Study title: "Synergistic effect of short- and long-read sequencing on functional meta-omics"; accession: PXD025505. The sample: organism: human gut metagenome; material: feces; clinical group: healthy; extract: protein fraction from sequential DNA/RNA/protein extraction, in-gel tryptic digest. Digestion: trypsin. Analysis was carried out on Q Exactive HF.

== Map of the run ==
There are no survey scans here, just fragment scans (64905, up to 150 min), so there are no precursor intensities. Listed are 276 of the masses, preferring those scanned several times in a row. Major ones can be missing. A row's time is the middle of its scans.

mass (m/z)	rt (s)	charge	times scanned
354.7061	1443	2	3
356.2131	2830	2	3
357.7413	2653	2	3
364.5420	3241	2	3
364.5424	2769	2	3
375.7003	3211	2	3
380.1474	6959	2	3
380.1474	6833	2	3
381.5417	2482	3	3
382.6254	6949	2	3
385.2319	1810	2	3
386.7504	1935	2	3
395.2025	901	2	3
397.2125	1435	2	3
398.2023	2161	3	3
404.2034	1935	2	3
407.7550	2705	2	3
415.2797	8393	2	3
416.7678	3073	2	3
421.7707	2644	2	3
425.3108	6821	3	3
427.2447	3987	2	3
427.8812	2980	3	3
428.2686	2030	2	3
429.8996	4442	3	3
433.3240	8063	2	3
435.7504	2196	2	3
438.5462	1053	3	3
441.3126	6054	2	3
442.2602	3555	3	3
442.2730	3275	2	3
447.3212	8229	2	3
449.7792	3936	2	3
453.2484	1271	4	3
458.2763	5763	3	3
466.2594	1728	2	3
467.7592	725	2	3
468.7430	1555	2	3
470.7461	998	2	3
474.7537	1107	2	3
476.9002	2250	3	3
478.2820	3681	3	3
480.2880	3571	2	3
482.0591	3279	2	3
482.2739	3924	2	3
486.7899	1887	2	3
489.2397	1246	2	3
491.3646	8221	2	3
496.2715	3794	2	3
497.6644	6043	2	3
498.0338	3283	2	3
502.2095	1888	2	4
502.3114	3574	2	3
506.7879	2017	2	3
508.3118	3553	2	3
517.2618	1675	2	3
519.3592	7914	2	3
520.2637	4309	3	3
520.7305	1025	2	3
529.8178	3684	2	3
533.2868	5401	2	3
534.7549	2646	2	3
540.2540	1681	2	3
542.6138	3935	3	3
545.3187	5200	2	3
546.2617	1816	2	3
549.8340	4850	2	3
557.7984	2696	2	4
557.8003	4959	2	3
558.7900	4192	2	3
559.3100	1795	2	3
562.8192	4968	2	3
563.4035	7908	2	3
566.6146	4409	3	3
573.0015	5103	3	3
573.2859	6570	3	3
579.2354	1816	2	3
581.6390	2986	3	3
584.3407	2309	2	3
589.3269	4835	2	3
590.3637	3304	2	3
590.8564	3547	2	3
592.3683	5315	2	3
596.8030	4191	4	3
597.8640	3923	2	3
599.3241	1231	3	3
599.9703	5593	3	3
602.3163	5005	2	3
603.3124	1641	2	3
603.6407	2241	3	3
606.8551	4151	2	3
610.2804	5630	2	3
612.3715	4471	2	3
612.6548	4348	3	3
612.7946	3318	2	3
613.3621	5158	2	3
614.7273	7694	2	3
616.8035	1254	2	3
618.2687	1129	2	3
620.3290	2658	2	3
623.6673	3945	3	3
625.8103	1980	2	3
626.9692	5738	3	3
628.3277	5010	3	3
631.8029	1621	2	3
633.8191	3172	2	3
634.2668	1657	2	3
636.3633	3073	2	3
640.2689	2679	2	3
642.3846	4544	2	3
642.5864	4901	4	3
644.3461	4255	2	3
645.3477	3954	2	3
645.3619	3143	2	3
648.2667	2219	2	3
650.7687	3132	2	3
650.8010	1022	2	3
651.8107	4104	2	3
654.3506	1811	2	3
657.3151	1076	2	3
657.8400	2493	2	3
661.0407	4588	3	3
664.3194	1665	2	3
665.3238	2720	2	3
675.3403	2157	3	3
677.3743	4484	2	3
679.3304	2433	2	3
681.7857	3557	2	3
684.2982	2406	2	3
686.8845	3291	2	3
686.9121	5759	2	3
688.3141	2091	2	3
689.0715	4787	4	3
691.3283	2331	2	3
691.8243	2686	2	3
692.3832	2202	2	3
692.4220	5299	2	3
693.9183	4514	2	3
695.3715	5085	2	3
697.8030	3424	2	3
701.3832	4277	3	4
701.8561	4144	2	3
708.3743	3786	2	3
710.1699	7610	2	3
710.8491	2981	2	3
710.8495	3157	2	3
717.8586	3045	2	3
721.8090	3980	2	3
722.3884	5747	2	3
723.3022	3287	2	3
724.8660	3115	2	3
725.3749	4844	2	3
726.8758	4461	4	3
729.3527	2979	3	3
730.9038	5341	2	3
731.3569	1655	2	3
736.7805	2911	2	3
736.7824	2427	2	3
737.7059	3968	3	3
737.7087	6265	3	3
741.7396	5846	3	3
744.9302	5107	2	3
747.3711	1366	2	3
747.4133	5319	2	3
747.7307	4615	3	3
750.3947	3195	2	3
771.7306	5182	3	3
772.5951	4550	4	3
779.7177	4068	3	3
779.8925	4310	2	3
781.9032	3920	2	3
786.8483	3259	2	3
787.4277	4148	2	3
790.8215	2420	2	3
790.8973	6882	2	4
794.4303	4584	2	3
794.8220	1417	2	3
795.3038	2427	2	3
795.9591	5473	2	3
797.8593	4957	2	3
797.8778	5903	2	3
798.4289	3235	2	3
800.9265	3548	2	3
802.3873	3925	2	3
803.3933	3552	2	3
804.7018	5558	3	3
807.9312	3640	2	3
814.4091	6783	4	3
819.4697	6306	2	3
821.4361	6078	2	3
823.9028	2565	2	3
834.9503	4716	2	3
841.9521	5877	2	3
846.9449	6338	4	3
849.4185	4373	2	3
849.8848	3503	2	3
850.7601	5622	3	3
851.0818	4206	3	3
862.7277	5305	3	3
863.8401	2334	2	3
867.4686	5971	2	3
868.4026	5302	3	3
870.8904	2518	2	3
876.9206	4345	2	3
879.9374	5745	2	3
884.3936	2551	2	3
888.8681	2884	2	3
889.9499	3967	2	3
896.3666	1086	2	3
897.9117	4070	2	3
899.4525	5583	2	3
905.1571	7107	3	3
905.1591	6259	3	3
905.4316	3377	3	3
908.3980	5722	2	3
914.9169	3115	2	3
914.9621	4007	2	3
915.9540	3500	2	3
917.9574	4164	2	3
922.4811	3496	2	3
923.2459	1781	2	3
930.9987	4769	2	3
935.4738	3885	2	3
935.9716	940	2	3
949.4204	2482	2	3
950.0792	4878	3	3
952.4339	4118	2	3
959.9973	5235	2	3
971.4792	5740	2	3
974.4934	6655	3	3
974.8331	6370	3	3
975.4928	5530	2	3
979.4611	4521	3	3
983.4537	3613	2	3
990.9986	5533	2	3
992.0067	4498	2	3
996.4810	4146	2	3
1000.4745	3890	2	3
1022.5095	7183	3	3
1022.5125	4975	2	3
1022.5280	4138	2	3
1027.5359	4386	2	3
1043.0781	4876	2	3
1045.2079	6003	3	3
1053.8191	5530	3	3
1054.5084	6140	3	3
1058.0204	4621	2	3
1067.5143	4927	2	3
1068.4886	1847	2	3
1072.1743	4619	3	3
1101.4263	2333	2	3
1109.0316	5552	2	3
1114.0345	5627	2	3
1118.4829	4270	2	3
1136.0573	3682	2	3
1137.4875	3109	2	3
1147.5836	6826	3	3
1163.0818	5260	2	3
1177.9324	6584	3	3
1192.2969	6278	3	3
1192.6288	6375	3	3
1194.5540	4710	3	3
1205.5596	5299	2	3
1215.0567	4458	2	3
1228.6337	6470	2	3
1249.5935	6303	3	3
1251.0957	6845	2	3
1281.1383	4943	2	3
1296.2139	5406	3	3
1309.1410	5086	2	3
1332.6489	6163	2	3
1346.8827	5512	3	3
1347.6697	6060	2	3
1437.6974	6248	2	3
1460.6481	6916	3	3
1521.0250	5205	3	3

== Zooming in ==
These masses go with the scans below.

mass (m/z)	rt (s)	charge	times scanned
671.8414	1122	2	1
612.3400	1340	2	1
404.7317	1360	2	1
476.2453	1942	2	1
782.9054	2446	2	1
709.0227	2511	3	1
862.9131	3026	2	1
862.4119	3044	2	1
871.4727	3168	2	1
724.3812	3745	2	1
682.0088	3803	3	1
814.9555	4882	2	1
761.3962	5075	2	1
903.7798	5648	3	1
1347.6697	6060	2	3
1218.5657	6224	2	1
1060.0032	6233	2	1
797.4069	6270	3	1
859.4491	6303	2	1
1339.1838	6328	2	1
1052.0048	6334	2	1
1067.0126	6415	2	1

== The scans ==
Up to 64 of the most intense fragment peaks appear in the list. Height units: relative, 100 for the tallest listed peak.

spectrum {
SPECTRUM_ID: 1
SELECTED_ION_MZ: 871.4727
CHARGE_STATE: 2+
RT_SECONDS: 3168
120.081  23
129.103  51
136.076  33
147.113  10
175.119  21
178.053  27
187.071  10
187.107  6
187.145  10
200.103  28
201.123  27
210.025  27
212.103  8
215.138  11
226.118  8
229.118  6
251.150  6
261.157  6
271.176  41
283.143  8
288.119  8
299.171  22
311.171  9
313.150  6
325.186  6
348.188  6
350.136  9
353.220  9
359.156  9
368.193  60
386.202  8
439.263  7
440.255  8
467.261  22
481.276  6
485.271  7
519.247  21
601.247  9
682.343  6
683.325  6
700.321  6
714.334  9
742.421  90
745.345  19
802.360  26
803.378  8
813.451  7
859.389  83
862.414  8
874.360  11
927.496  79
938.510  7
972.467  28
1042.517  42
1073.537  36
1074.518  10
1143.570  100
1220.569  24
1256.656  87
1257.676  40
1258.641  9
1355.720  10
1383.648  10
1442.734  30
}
Interpreted peaks: 175.119 is y1; 742.421 is y8; 813.451 is y9; 927.496 is y11; 1042.517 is y12; 1143.570 is y13; 1256.656 is y14; 1355.720 is y15; 200.103 is b3; 299.171 is b4; 386.202 is b5; 485.271 is b6; 271.176 is y2-NH3; 368.193 is b5-H2O; 467.261 is b6-H2O; 187.107 is int. VS; 187.145 is int. IT-CO; 215.138 is int. IT; 226.118 is int. GAP
Sequences that fit:
  AAGVSVITDGGAPGAGATIR with an M+1 precursor (confident)

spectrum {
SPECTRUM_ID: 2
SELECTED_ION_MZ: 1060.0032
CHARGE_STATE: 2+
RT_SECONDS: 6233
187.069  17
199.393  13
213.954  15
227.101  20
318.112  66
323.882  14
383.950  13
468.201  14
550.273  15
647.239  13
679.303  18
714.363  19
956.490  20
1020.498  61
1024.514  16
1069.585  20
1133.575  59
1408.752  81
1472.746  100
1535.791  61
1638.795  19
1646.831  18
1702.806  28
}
Interpreted peaks: 550.273 is y4; 679.303 is y5; 1020.498 is y8; 1133.575 is y9; 1472.746 is y12; 1702.806 is y14; 187.069 is b2; 318.112 is b3; 647.239 is b6; 1069.585 is y9-CH4SO; 1408.752 is y12-CH4SO; 227.101 is int. PE
Sequences that fit:
  ADMVDDPELLELVEM[Oxidation]EVR (possible)
  ADMVDDPELIELVEM[Oxidation]EVR (possible)

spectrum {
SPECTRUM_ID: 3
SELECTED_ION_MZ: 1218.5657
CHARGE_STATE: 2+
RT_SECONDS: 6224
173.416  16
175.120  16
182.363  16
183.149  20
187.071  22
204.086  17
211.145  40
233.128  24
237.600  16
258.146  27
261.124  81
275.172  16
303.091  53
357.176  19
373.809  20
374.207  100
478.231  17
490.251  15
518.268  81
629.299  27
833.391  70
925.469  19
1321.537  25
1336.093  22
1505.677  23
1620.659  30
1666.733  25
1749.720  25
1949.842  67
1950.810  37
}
Interpreted peaks: no assignments
Sequences that fit: unidentified

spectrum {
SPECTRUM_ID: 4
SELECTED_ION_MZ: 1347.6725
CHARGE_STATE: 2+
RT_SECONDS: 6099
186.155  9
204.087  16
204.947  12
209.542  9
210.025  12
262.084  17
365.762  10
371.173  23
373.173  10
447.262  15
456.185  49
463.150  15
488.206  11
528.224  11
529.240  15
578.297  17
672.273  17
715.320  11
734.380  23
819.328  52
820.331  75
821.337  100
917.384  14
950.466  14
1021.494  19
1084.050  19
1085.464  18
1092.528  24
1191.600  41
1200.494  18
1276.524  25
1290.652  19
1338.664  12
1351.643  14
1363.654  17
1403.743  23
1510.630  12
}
Interpreted peaks: 447.262 is y4; 578.297 is y5; 734.380 is y7; 950.466 is y9; 1021.494 is y10; 1092.528 is y11; 1191.600 is y12; 1290.652 is y13; 1403.743 is y14; 262.084 is b2; 917.384 is b9-NH3; 1338.664 is p-NH3²⁺; 373.173 is int. TDGV
Sequences that fit:
  NM[Oxidation]ITGAAQMDGAILVVAATDGVMAQTK with an M+1 precursor (likely)
  NMITGAAQM[Oxidation]DGAILVVAATDGVMAQTK with an M+1 precursor (unlikely)

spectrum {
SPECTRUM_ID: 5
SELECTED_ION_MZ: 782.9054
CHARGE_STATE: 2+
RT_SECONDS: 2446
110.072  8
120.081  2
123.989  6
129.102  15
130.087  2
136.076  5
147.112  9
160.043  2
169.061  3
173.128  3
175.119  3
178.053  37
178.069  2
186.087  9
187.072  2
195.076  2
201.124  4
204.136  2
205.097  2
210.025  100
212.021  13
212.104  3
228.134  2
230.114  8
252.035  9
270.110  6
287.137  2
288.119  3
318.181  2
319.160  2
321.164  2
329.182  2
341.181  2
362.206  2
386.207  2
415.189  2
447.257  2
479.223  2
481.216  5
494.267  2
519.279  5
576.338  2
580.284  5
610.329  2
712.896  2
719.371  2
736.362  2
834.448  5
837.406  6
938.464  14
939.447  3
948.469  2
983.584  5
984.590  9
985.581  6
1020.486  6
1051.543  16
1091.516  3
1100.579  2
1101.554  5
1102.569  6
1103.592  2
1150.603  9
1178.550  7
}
Interpreted peaks: 147.112 is y1; 362.206 is y4; 576.338 is y6; 736.362 is y7; 837.406 is y8; 938.464 is y9; 1051.543 is y10; 1150.603 is y11; 186.087 is b2; 287.137 is b3; 415.189 is b4; 129.102 is y1-H2O; 130.087 is y1-NH3; 169.061 is b2-NH3; 270.110 is b3-NH3; 610.329 is b6-NH3; 228.134 is int. LGG; 329.182 is int. TQV
Sequences that fit:
  GQTQVLTTC[Carbamidomethyl]TLGGTK (confident)

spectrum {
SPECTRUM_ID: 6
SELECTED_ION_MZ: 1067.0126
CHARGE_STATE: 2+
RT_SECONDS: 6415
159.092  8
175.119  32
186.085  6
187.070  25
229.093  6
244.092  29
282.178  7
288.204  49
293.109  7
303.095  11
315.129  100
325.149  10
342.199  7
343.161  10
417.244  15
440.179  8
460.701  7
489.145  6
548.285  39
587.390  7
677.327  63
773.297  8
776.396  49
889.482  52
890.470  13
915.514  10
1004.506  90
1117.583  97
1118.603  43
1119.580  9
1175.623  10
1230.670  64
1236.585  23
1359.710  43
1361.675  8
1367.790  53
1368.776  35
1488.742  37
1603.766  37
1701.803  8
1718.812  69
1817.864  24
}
Interpreted peaks: 175.119 is y1; 417.244 is y3; 548.285 is y4; 677.327 is y5; 776.396 is y6; 889.482 is y7; 187.070 is b2; 342.199 is int. ELV
Sequences that fit:
  ADM[Oxidation]VDDPELLELVEME[Methyl]VR (unlikely)

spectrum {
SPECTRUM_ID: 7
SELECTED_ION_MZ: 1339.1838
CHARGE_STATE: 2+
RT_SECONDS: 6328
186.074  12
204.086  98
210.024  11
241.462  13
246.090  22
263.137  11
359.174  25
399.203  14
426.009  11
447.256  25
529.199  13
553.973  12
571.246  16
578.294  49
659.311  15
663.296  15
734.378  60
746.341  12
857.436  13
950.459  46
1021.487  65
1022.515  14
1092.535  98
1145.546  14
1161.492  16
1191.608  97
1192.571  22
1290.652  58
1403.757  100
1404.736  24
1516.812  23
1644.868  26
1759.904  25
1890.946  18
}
Interpreted peaks: 447.256 is y4; 578.294 is y5; 734.378 is y7; 950.459 is y9; 1021.487 is y10; 1092.535 is y11; 1191.608 is y12; 1290.652 is y13; 1403.757 is y14; 1516.812 is y15; 1644.868 is y17; 1759.904 is y18; 1890.946 is y19; 246.090 is b2; 359.174 is b3; 659.311 is b7; 1161.492 is b12; 571.246 is b6-NH3
Sequences that fit:
  NMITGAAQMDGAILVVAATDGVMAQTK (probable)

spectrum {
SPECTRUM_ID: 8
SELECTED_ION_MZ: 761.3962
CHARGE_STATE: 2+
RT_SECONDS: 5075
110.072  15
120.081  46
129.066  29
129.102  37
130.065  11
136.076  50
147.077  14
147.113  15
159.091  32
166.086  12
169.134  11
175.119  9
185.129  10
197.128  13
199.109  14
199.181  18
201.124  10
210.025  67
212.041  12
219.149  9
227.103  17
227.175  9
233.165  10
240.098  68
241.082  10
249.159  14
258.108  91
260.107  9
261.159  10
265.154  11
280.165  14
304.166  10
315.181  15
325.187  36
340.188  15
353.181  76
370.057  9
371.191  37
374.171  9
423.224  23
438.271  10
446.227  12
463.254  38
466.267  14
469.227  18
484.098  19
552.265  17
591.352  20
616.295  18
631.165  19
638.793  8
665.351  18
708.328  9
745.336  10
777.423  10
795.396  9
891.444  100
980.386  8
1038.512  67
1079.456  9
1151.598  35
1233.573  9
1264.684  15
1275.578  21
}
Interpreted peaks: 147.113 is y1; 423.224 is y3; 552.265 is y4; 665.351 is y5; 891.444 is y7; 446.227 is y7²⁺; 1038.512 is y8; 1151.598 is y9; 1264.684 is y10; 258.108 is b2; 371.191 is b3; 129.102 is y1-H2O; 240.098 is b2-H2O; 241.082 is b2-NH3; 353.181 is b3-H2O; 466.267 is b4-H2O; 199.109 is int. PE-CO; 199.181 is int. II-CO; 227.103 is int. PE; 227.175 is int. II; 233.165 is int. IF-CO; 261.159 is int. IF; 340.188 is int. PEI; 374.171 is int. FPE; 469.227 is int. PEIE; 616.295 is int. PEIEF; 745.336 is int. PEIEFE; 120.081 is imm(F)
Sequences that fit:
  EQIIFPEIEFEK (confident)

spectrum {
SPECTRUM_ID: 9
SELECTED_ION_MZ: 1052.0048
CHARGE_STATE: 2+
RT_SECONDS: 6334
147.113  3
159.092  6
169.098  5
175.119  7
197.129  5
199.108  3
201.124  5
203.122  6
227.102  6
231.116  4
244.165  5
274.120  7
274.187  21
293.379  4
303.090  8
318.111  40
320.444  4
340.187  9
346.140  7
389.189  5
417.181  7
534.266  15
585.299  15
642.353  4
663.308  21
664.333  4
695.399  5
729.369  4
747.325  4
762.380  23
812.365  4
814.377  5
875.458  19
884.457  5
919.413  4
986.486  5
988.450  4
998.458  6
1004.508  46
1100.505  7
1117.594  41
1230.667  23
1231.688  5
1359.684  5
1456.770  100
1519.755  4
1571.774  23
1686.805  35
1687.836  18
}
Interpreted peaks: 175.119 is y1; 274.187 is y2; 534.266 is y4; 663.308 is y5; 762.380 is y6; 875.458 is y7; 1004.508 is y8; 1117.594 is y9; 1230.667 is y10; 1456.770 is y12; 1571.774 is y13; 1686.805 is y14; 318.111 is b3; 417.181 is b4; 986.486 is y8-H2O; 884.457 is y15-H2O²⁺; 199.108 is int. PE-CO; 203.122 is int. MV-CO; 227.102 is int. PE; 231.116 is int. MV; 340.187 is int. PEL; 346.140 is int. DMV; 695.399 is int. PELLEL
Sequences that fit:
  ADMVDDPELLELVEMEVR (possible)
  ADMVDDPELIELVEMEVR (possible)

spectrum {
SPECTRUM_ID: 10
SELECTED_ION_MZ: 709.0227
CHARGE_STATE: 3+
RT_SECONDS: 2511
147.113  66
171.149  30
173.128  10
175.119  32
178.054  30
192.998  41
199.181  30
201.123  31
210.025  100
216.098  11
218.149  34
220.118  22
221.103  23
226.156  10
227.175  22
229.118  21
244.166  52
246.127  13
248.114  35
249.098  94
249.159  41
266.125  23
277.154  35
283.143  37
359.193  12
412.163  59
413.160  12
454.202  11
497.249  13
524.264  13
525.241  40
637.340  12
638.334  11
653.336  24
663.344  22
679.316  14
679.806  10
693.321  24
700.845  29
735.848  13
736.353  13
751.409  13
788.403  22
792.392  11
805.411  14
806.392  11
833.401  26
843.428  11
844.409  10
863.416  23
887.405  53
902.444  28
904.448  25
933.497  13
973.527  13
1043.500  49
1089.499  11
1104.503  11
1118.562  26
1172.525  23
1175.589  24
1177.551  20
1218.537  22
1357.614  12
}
Interpreted peaks: 147.113 is y1; 218.149 is y2; 693.321 is y6; 887.405 is y8; 1043.500 is y10; 1172.525 is y11; 1357.614 is y13; 679.316 is y13²⁺; 735.848 is y14²⁺; 792.392 is y15²⁺; 266.125 is b2; 201.123 is y2-NH3; 248.114 is b2-H2O; 249.098 is b2-NH3; 412.163 is b3-NH3; 524.264 is b4-H2O; 525.241 is b4-NH3; 637.340 is b5-H2O; 638.334 is b5-NH3; 751.409 is b6-NH3; 736.353 is y14²⁺ iso1
Sequences that fit:
  QHYIIINAEGVGHSQEMAK (confident)

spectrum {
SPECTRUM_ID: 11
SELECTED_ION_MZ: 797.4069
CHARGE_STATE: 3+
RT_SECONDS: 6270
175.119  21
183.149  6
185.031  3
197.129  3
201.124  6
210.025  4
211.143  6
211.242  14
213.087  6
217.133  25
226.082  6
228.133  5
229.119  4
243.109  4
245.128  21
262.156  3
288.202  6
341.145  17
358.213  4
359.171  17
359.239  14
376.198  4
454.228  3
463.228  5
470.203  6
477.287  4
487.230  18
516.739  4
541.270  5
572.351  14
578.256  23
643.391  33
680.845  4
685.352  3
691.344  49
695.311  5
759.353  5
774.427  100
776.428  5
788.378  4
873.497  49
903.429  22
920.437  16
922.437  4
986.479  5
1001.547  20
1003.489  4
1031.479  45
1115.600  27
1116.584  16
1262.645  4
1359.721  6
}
Interpreted peaks: 175.119 is y1; 288.202 is y2; 359.239 is y3; 572.351 is y5; 643.391 is y6; 774.427 is y7; 873.497 is y8; 1001.547 is y9; 1115.600 is y10; 1359.721 is y12; 211.143 is b2; 358.213 is b3; 691.344 is b6; 903.429 is b8; 1031.479 is b9; 183.149 is a2; 1003.489 is a9; 213.087 is int. DP; 217.133 is int. PF-CO; 228.133 is int. QV; 243.109 is int. NQ; 245.128 is int. PF; 341.145 is int. PDQ; 359.171 is int. PFN; 487.230 is int. QPFN
Sequences that fit:
  IPFFADPDQPFNQVMANVALR (confident)

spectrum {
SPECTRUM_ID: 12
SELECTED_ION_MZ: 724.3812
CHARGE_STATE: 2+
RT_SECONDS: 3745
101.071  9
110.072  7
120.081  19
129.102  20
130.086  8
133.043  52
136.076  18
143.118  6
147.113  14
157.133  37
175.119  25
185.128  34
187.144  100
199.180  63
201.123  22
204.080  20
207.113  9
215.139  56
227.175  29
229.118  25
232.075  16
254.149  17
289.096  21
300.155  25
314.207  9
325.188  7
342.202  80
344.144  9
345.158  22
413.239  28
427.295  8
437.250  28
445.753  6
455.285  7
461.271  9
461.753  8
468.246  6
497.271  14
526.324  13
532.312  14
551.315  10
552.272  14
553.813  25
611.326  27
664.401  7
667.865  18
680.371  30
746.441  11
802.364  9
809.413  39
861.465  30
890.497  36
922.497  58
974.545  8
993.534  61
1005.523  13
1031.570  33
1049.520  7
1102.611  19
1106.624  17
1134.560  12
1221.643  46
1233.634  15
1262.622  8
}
Interpreted peaks: 147.113 is y1; 551.315 is y5; 664.401 is y6; 890.497 is y8; 445.753 is y8²⁺; 1005.523 is y9; 1134.560 is y10; 1233.634 is y11; 215.139 is b2; 314.207 is b3; 129.102 is y1-H2O; 130.086 is y1-NH3; 187.144 is a2; 300.155 is int. EIG; 342.202 is int. IVE; 344.144 is int. VED; 468.246 is int. PEIGA; 136.076 is imm(Y)
Sequences that fit:
  TIVEDPEIGAIYK (probable)

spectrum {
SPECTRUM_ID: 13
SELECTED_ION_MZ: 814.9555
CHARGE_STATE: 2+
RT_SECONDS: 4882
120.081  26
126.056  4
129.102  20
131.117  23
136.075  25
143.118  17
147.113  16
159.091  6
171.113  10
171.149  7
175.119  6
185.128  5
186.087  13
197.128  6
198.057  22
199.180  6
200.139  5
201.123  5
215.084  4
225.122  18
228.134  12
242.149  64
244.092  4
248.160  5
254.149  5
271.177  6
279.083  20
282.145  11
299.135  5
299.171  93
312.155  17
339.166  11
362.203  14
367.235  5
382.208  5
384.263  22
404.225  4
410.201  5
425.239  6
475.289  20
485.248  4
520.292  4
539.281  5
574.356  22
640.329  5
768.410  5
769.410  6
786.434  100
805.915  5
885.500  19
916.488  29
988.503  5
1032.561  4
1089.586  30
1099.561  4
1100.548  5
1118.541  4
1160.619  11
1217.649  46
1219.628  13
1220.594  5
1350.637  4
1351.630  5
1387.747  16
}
Interpreted peaks: 147.113 is y1; 248.160 is y2; 362.203 is y3; 475.289 is y4; 574.356 is y5; 786.434 is y7; 885.500 is y8; 1032.561 is y9; 1089.586 is y10; 1160.619 is y11; 1217.649 is y12; 1387.747 is y14; 242.149 is b2; 299.171 is b3; 129.102 is y1-H2O; 769.410 is y7-NH3; 225.122 is b2-NH3; 282.145 is b3-NH3; 271.177 is a3; 143.118 is int. GI-CO; 171.113 is int. GI; 186.087 is int. QG; 197.128 is int. VP; 200.139 is int. LN-CO; 228.134 is int. LN; 312.155 is int. VPD; 425.239 is int. PDVL; 539.281 is int. PDVLN; 640.329 is int. PDVLNT; 120.081 is imm(F)
Sequences that fit:
  IQGIGAGFVPDVLNTK (confident)

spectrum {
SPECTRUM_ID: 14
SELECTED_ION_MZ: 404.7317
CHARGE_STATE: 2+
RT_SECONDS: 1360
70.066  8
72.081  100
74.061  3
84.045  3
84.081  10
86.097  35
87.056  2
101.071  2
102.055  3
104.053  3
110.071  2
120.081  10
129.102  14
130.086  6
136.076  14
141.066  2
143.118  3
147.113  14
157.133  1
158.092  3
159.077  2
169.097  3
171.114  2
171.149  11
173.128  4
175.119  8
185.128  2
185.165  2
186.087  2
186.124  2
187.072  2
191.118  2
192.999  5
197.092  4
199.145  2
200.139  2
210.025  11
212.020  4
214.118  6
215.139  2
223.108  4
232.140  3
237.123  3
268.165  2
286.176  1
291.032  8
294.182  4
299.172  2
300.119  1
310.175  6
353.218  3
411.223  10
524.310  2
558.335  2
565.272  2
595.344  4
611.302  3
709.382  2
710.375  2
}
Interpreted peaks: 147.113 is y1; 310.175 is y2; 411.223 is y3; 524.310 is y4; 595.344 is y5; 709.382 is y6; 214.118 is b2; 129.102 is y1-H2O; 130.086 is y1-NH3; 197.092 is b2-NH3; 186.124 is a2; 157.133 is int. AI-CO; 158.092 is int. NA-CO; 185.128 is int. AI; 186.087 is int. NA; 215.139 is int. IT; 268.165 is int. AIT-H2O; 286.176 is int. AIT; 299.172 is int. NAI; 72.081 is imm(V); 74.061 is imm(T); 84.081 is imm(K-NH3); 86.097 is imm(L/I); 87.056 is imm(N); 136.076 is imm(Y)
Sequences that fit:
  VNAITYK (probable)

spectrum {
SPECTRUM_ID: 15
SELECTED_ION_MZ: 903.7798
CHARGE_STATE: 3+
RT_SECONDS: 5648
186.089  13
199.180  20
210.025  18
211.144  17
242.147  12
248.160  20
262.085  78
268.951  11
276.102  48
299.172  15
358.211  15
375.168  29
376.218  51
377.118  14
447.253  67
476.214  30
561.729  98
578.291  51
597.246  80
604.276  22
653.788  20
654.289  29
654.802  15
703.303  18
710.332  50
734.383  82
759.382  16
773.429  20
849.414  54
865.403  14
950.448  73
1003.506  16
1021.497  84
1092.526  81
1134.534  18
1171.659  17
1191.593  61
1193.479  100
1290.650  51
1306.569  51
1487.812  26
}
Relative to scan 7, the neutral mass is about 31.96 Da heavier. The peaks in common include scan 7's y4, y5, y7, y9, y10, y11, y12 and y13. Moved by the same mass: scan 7's b12 to 1193.479.
Interpreted peaks: 248.160 is y2; 376.218 is y3; 447.253 is y4; 578.291 is y5; 734.383 is y7; 849.414 is y8; 950.448 is y9; 1021.497 is y10; 1092.526 is y11; 1191.593 is y12; 1290.650 is y13; 262.085 is b2; 375.168 is b3; 476.214 is b4; 604.276 is b6; 1193.479 is b12; 1306.569 is b13; 358.211 is y3-H2O; 242.147 is int. GAI; 276.102 is int. QM[Oxidation]
Sequences that fit:
  NM[Oxidation]ITGAAQM[Oxidation]DGAILVVAATDGVMAQTK (confident)

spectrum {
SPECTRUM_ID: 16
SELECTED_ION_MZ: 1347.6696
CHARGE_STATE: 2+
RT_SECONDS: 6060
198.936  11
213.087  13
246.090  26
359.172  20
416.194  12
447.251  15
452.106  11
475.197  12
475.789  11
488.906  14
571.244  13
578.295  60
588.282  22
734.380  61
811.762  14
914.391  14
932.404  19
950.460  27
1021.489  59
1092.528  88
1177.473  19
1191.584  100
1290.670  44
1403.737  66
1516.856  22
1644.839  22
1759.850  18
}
Interpreted peaks: 447.251 is y4; 578.295 is y5; 734.380 is y7; 950.460 is y9; 1021.489 is y10; 1092.528 is y11; 1191.584 is y12; 1290.670 is y13; 1403.737 is y14; 1516.856 is y15; 246.090 is b2; 359.172 is b3; 588.282 is b6; 1177.473 is b12; 571.244 is b6-NH3
Sequences that fit:
  NMITGAAQM[Oxidation]DGAILVVAATDGVMAQTK with an M+1 precursor (confident)

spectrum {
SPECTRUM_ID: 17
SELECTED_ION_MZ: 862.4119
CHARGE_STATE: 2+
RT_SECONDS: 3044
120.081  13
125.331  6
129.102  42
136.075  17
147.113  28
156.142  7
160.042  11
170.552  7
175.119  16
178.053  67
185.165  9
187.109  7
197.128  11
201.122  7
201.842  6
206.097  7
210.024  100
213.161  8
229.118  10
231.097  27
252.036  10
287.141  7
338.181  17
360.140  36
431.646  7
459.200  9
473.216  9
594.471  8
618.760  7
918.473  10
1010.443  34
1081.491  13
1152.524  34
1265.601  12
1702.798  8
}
Interpreted peaks: 175.119 is y1; 338.181 is y2; 1010.443 is y9; 1081.491 is y10; 1152.524 is y11; 1265.601 is y12; 231.097 is b2; 360.140 is b3; 459.200 is b4; 136.075 is imm(Y)
Sequences that fit:
  TEEVIAAGSANVEDYR (confident)

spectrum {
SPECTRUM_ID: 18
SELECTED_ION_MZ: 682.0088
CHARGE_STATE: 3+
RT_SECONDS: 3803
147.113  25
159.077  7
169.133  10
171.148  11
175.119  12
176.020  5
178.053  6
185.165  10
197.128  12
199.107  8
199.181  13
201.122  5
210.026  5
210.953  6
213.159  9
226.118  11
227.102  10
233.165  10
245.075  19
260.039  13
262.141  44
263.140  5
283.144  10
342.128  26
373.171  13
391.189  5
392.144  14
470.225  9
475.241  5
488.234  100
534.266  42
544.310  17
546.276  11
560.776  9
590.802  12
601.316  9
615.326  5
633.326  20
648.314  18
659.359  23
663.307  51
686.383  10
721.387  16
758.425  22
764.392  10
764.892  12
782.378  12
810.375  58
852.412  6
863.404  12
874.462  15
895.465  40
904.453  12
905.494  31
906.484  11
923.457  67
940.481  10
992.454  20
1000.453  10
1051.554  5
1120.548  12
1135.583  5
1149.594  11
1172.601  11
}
Interpreted peaks: 147.113 is y1; 262.141 is y2; 488.234 is y4; 601.316 is y5; 863.404 is y7; 992.454 is y8; 1120.548 is y9; 560.776 is y9²⁺; 534.266 is b4; 663.307 is b5; 810.375 is b6; 923.457 is b7; 1051.554 is b8; 590.802 is b9²⁺; 648.314 is b10²⁺; 373.171 is y3-H2O; 470.225 is y4-H2O; 782.378 is a6; 895.465 is a7; 199.107 is int. PE-CO; 227.102 is int. PE; 245.075 is int. DE; 263.140 is int. VY; 342.128 is int. PED; 392.144 is int. DEF
Sequences that fit:
  RVYDEFIKEDFIPEDK with an M+1 precursor (confident)

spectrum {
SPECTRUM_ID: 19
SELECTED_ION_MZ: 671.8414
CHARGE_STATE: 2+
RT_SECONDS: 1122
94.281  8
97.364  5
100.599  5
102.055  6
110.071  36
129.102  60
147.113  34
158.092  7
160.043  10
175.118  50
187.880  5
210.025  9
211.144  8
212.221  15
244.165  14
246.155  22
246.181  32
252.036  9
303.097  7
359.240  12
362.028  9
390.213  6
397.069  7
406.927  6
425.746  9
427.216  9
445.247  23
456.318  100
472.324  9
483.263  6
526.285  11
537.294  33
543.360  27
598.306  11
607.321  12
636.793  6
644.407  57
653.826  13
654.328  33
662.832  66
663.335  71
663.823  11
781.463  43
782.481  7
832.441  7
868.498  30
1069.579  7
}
Interpreted peaks: 175.118 is y1; 246.155 is y2; 359.240 is y3; 472.324 is y4; 543.360 is y5; 644.407 is y6; 781.463 is y7; 868.498 is y8; 1069.579 is y10; 607.321 is y12²⁺; 158.092 is y1-NH3; 425.746 is y8-H2O²⁺; 483.263 is y9-NH3²⁺; 526.285 is y10-H2O²⁺; 598.306 is y12-H2O²⁺; 102.055 is a1; 662.832 is p-H2O²⁺; 110.071 is imm(H); 663.335 is p-H2O²⁺ iso1
Sequences that fit:
  EGSSNSHTAILAR (confident)

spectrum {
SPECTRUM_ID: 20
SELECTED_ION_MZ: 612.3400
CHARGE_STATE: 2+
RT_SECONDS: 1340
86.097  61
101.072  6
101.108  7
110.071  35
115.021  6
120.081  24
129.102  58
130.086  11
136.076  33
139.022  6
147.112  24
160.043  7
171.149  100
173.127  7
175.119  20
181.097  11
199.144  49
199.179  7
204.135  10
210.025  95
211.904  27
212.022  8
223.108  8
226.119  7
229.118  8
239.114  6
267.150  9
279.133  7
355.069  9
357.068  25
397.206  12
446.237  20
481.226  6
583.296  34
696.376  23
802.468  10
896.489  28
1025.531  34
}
Interpreted peaks: 147.112 is y1; 204.135 is y2; 446.237 is y4; 583.296 is y5; 696.376 is y6; 896.489 is y8; 1025.531 is y9; 199.144 is b2; 129.102 is y1-H2O; 130.086 is y1-NH3; 397.206 is b4-H2O; 171.149 is a2; 229.118 is int. VE; 86.097 is imm(L/I); 101.072 is imm(Q); 101.108 is imm(K); 110.071 is imm(H)
Sequences that fit:
  VVESIIHNQGK (confident)

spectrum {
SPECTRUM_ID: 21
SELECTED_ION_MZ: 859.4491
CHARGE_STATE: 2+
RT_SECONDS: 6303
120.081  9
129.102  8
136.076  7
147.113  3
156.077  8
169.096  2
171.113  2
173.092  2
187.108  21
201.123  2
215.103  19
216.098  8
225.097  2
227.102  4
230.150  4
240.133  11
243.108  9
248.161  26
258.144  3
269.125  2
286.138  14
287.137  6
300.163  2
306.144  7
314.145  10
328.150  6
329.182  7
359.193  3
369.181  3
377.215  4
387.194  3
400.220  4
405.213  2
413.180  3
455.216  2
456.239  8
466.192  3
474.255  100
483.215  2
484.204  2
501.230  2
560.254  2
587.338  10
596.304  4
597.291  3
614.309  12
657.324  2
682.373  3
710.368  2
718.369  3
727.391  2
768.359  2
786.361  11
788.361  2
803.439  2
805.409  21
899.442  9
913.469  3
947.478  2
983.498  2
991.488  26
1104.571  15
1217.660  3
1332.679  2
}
Interpreted peaks: 147.113 is y1; 248.161 is y2; 474.255 is y4; 587.338 is y5; 718.369 is y6; 805.409 is y7; 991.488 is y8; 1104.571 is y9; 1217.660 is y10; 215.103 is b2; 286.138 is b3; 387.194 is b4; 501.230 is b5; 614.309 is b6; 727.391 is b7; 913.469 is b8; 129.102 is y1-H2O; 230.150 is y2-H2O; 359.193 is y3-H2O; 456.239 is y4-H2O; 369.181 is b4-H2O; 483.215 is b5-H2O; 484.204 is b5-NH3; 596.304 is b6-H2O; 597.291 is b6-NH3; 710.368 is b7-NH3; 983.498 is b9-NH3; 187.108 is a2; 258.144 is a3; 171.113 is int. VA; 173.092 is int. AT; 216.098 is int. TN; 227.102 is int. PE; 328.150 is int. PET; 329.182 is int. TNL; 400.220 is int. ATNL
Sequences that fit:
  DVATNLLWSMIPETK (confident)

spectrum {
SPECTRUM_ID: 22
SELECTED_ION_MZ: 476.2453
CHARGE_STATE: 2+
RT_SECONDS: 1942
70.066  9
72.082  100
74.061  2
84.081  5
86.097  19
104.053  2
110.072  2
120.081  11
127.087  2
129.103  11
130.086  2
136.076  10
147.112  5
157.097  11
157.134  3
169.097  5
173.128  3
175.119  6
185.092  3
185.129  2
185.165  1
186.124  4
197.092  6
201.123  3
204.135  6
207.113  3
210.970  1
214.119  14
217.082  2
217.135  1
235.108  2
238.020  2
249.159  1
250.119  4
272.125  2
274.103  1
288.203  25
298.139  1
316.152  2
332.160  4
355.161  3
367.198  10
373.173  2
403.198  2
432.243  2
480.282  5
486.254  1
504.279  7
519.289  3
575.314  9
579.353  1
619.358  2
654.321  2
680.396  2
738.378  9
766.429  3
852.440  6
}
Interpreted peaks: 175.119 is y1; 288.203 is y2; 504.279 is y4; 575.314 is y5; 738.378 is y6; 214.119 is b2; 197.092 is b2-NH3; 186.124 is a2; 207.113 is int. YA-CO; 217.082 is int. TD; 235.108 is int. YA; 72.082 is imm(V); 74.061 is imm(T); 86.097 is imm(L/I); 136.076 is imm(Y)
Sequences that fit:
  VNYATDLR (probable)

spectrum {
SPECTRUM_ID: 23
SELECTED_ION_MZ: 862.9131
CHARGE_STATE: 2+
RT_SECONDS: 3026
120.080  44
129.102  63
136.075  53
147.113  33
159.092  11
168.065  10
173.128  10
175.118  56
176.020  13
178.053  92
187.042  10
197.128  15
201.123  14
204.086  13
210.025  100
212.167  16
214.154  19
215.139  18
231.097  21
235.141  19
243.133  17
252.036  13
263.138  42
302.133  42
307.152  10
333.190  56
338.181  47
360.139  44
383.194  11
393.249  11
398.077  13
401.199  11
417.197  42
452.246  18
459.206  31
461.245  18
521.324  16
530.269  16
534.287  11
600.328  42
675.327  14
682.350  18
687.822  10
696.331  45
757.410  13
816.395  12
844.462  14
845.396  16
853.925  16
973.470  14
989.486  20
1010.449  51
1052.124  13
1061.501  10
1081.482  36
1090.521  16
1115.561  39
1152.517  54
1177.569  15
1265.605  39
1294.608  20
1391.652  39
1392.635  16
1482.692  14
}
Interpreted peaks: 175.118 is y1; 338.181 is y2; 1010.449 is y9; 1081.482 is y10; 1152.517 is y11; 1265.605 is y12; 231.097 is b2; 360.139 is b3; 459.206 is b4; 136.075 is imm(Y)
Sequences that fit:
  TEEVIAAGSANVEDYR with an M+1 precursor (confident)

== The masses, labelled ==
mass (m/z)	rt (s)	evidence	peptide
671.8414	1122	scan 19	EGSSNSHTAILAR
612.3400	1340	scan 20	VVESIIHNQGK
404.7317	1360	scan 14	VNAITYK
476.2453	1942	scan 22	VNYATDLR
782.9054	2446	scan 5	GQTQVLTTC[Carbamidomethyl]TLGGTK
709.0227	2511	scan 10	QHYIIINAEGVGHSQEMAK
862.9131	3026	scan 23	TEEVIAAGSANVEDYR with an M+1 precursor
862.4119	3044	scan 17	TEEVIAAGSANVEDYR
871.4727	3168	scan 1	AAGVSVITDGGAPGAGATIR with an M+1 precursor
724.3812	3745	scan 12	TIVEDPEIGAIYK
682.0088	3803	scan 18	RVYDEFIKEDFIPEDK with an M+1 precursor
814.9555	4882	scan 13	IQGIGAGFVPDVLNTK
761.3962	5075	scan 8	EQIIFPEIEFEK
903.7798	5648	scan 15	NM[Oxidation]ITGAAQM[Oxidation]DGAILVVAATDGVMAQTK
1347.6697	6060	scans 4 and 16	NMITGAAQM[Oxidation]DGAILVVAATDGVMAQTK with an M+1 precursor
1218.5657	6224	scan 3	unassigned
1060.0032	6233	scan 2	ADMVDDPELLELVEM[Oxidation]EVR (I or L uncertain)
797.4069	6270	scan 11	IPFFADPDQPFNQVMANVALR
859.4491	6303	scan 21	DVATNLLWSMIPETK
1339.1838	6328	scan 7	NMITGAAQMDGAILVVAATDGVMAQTK
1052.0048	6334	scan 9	ADMVDDPELLELVEMEVR (I or L uncertain)
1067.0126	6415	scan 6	ADM[Oxidation]VDDPELLELVEME[Methyl]VR (only a guess)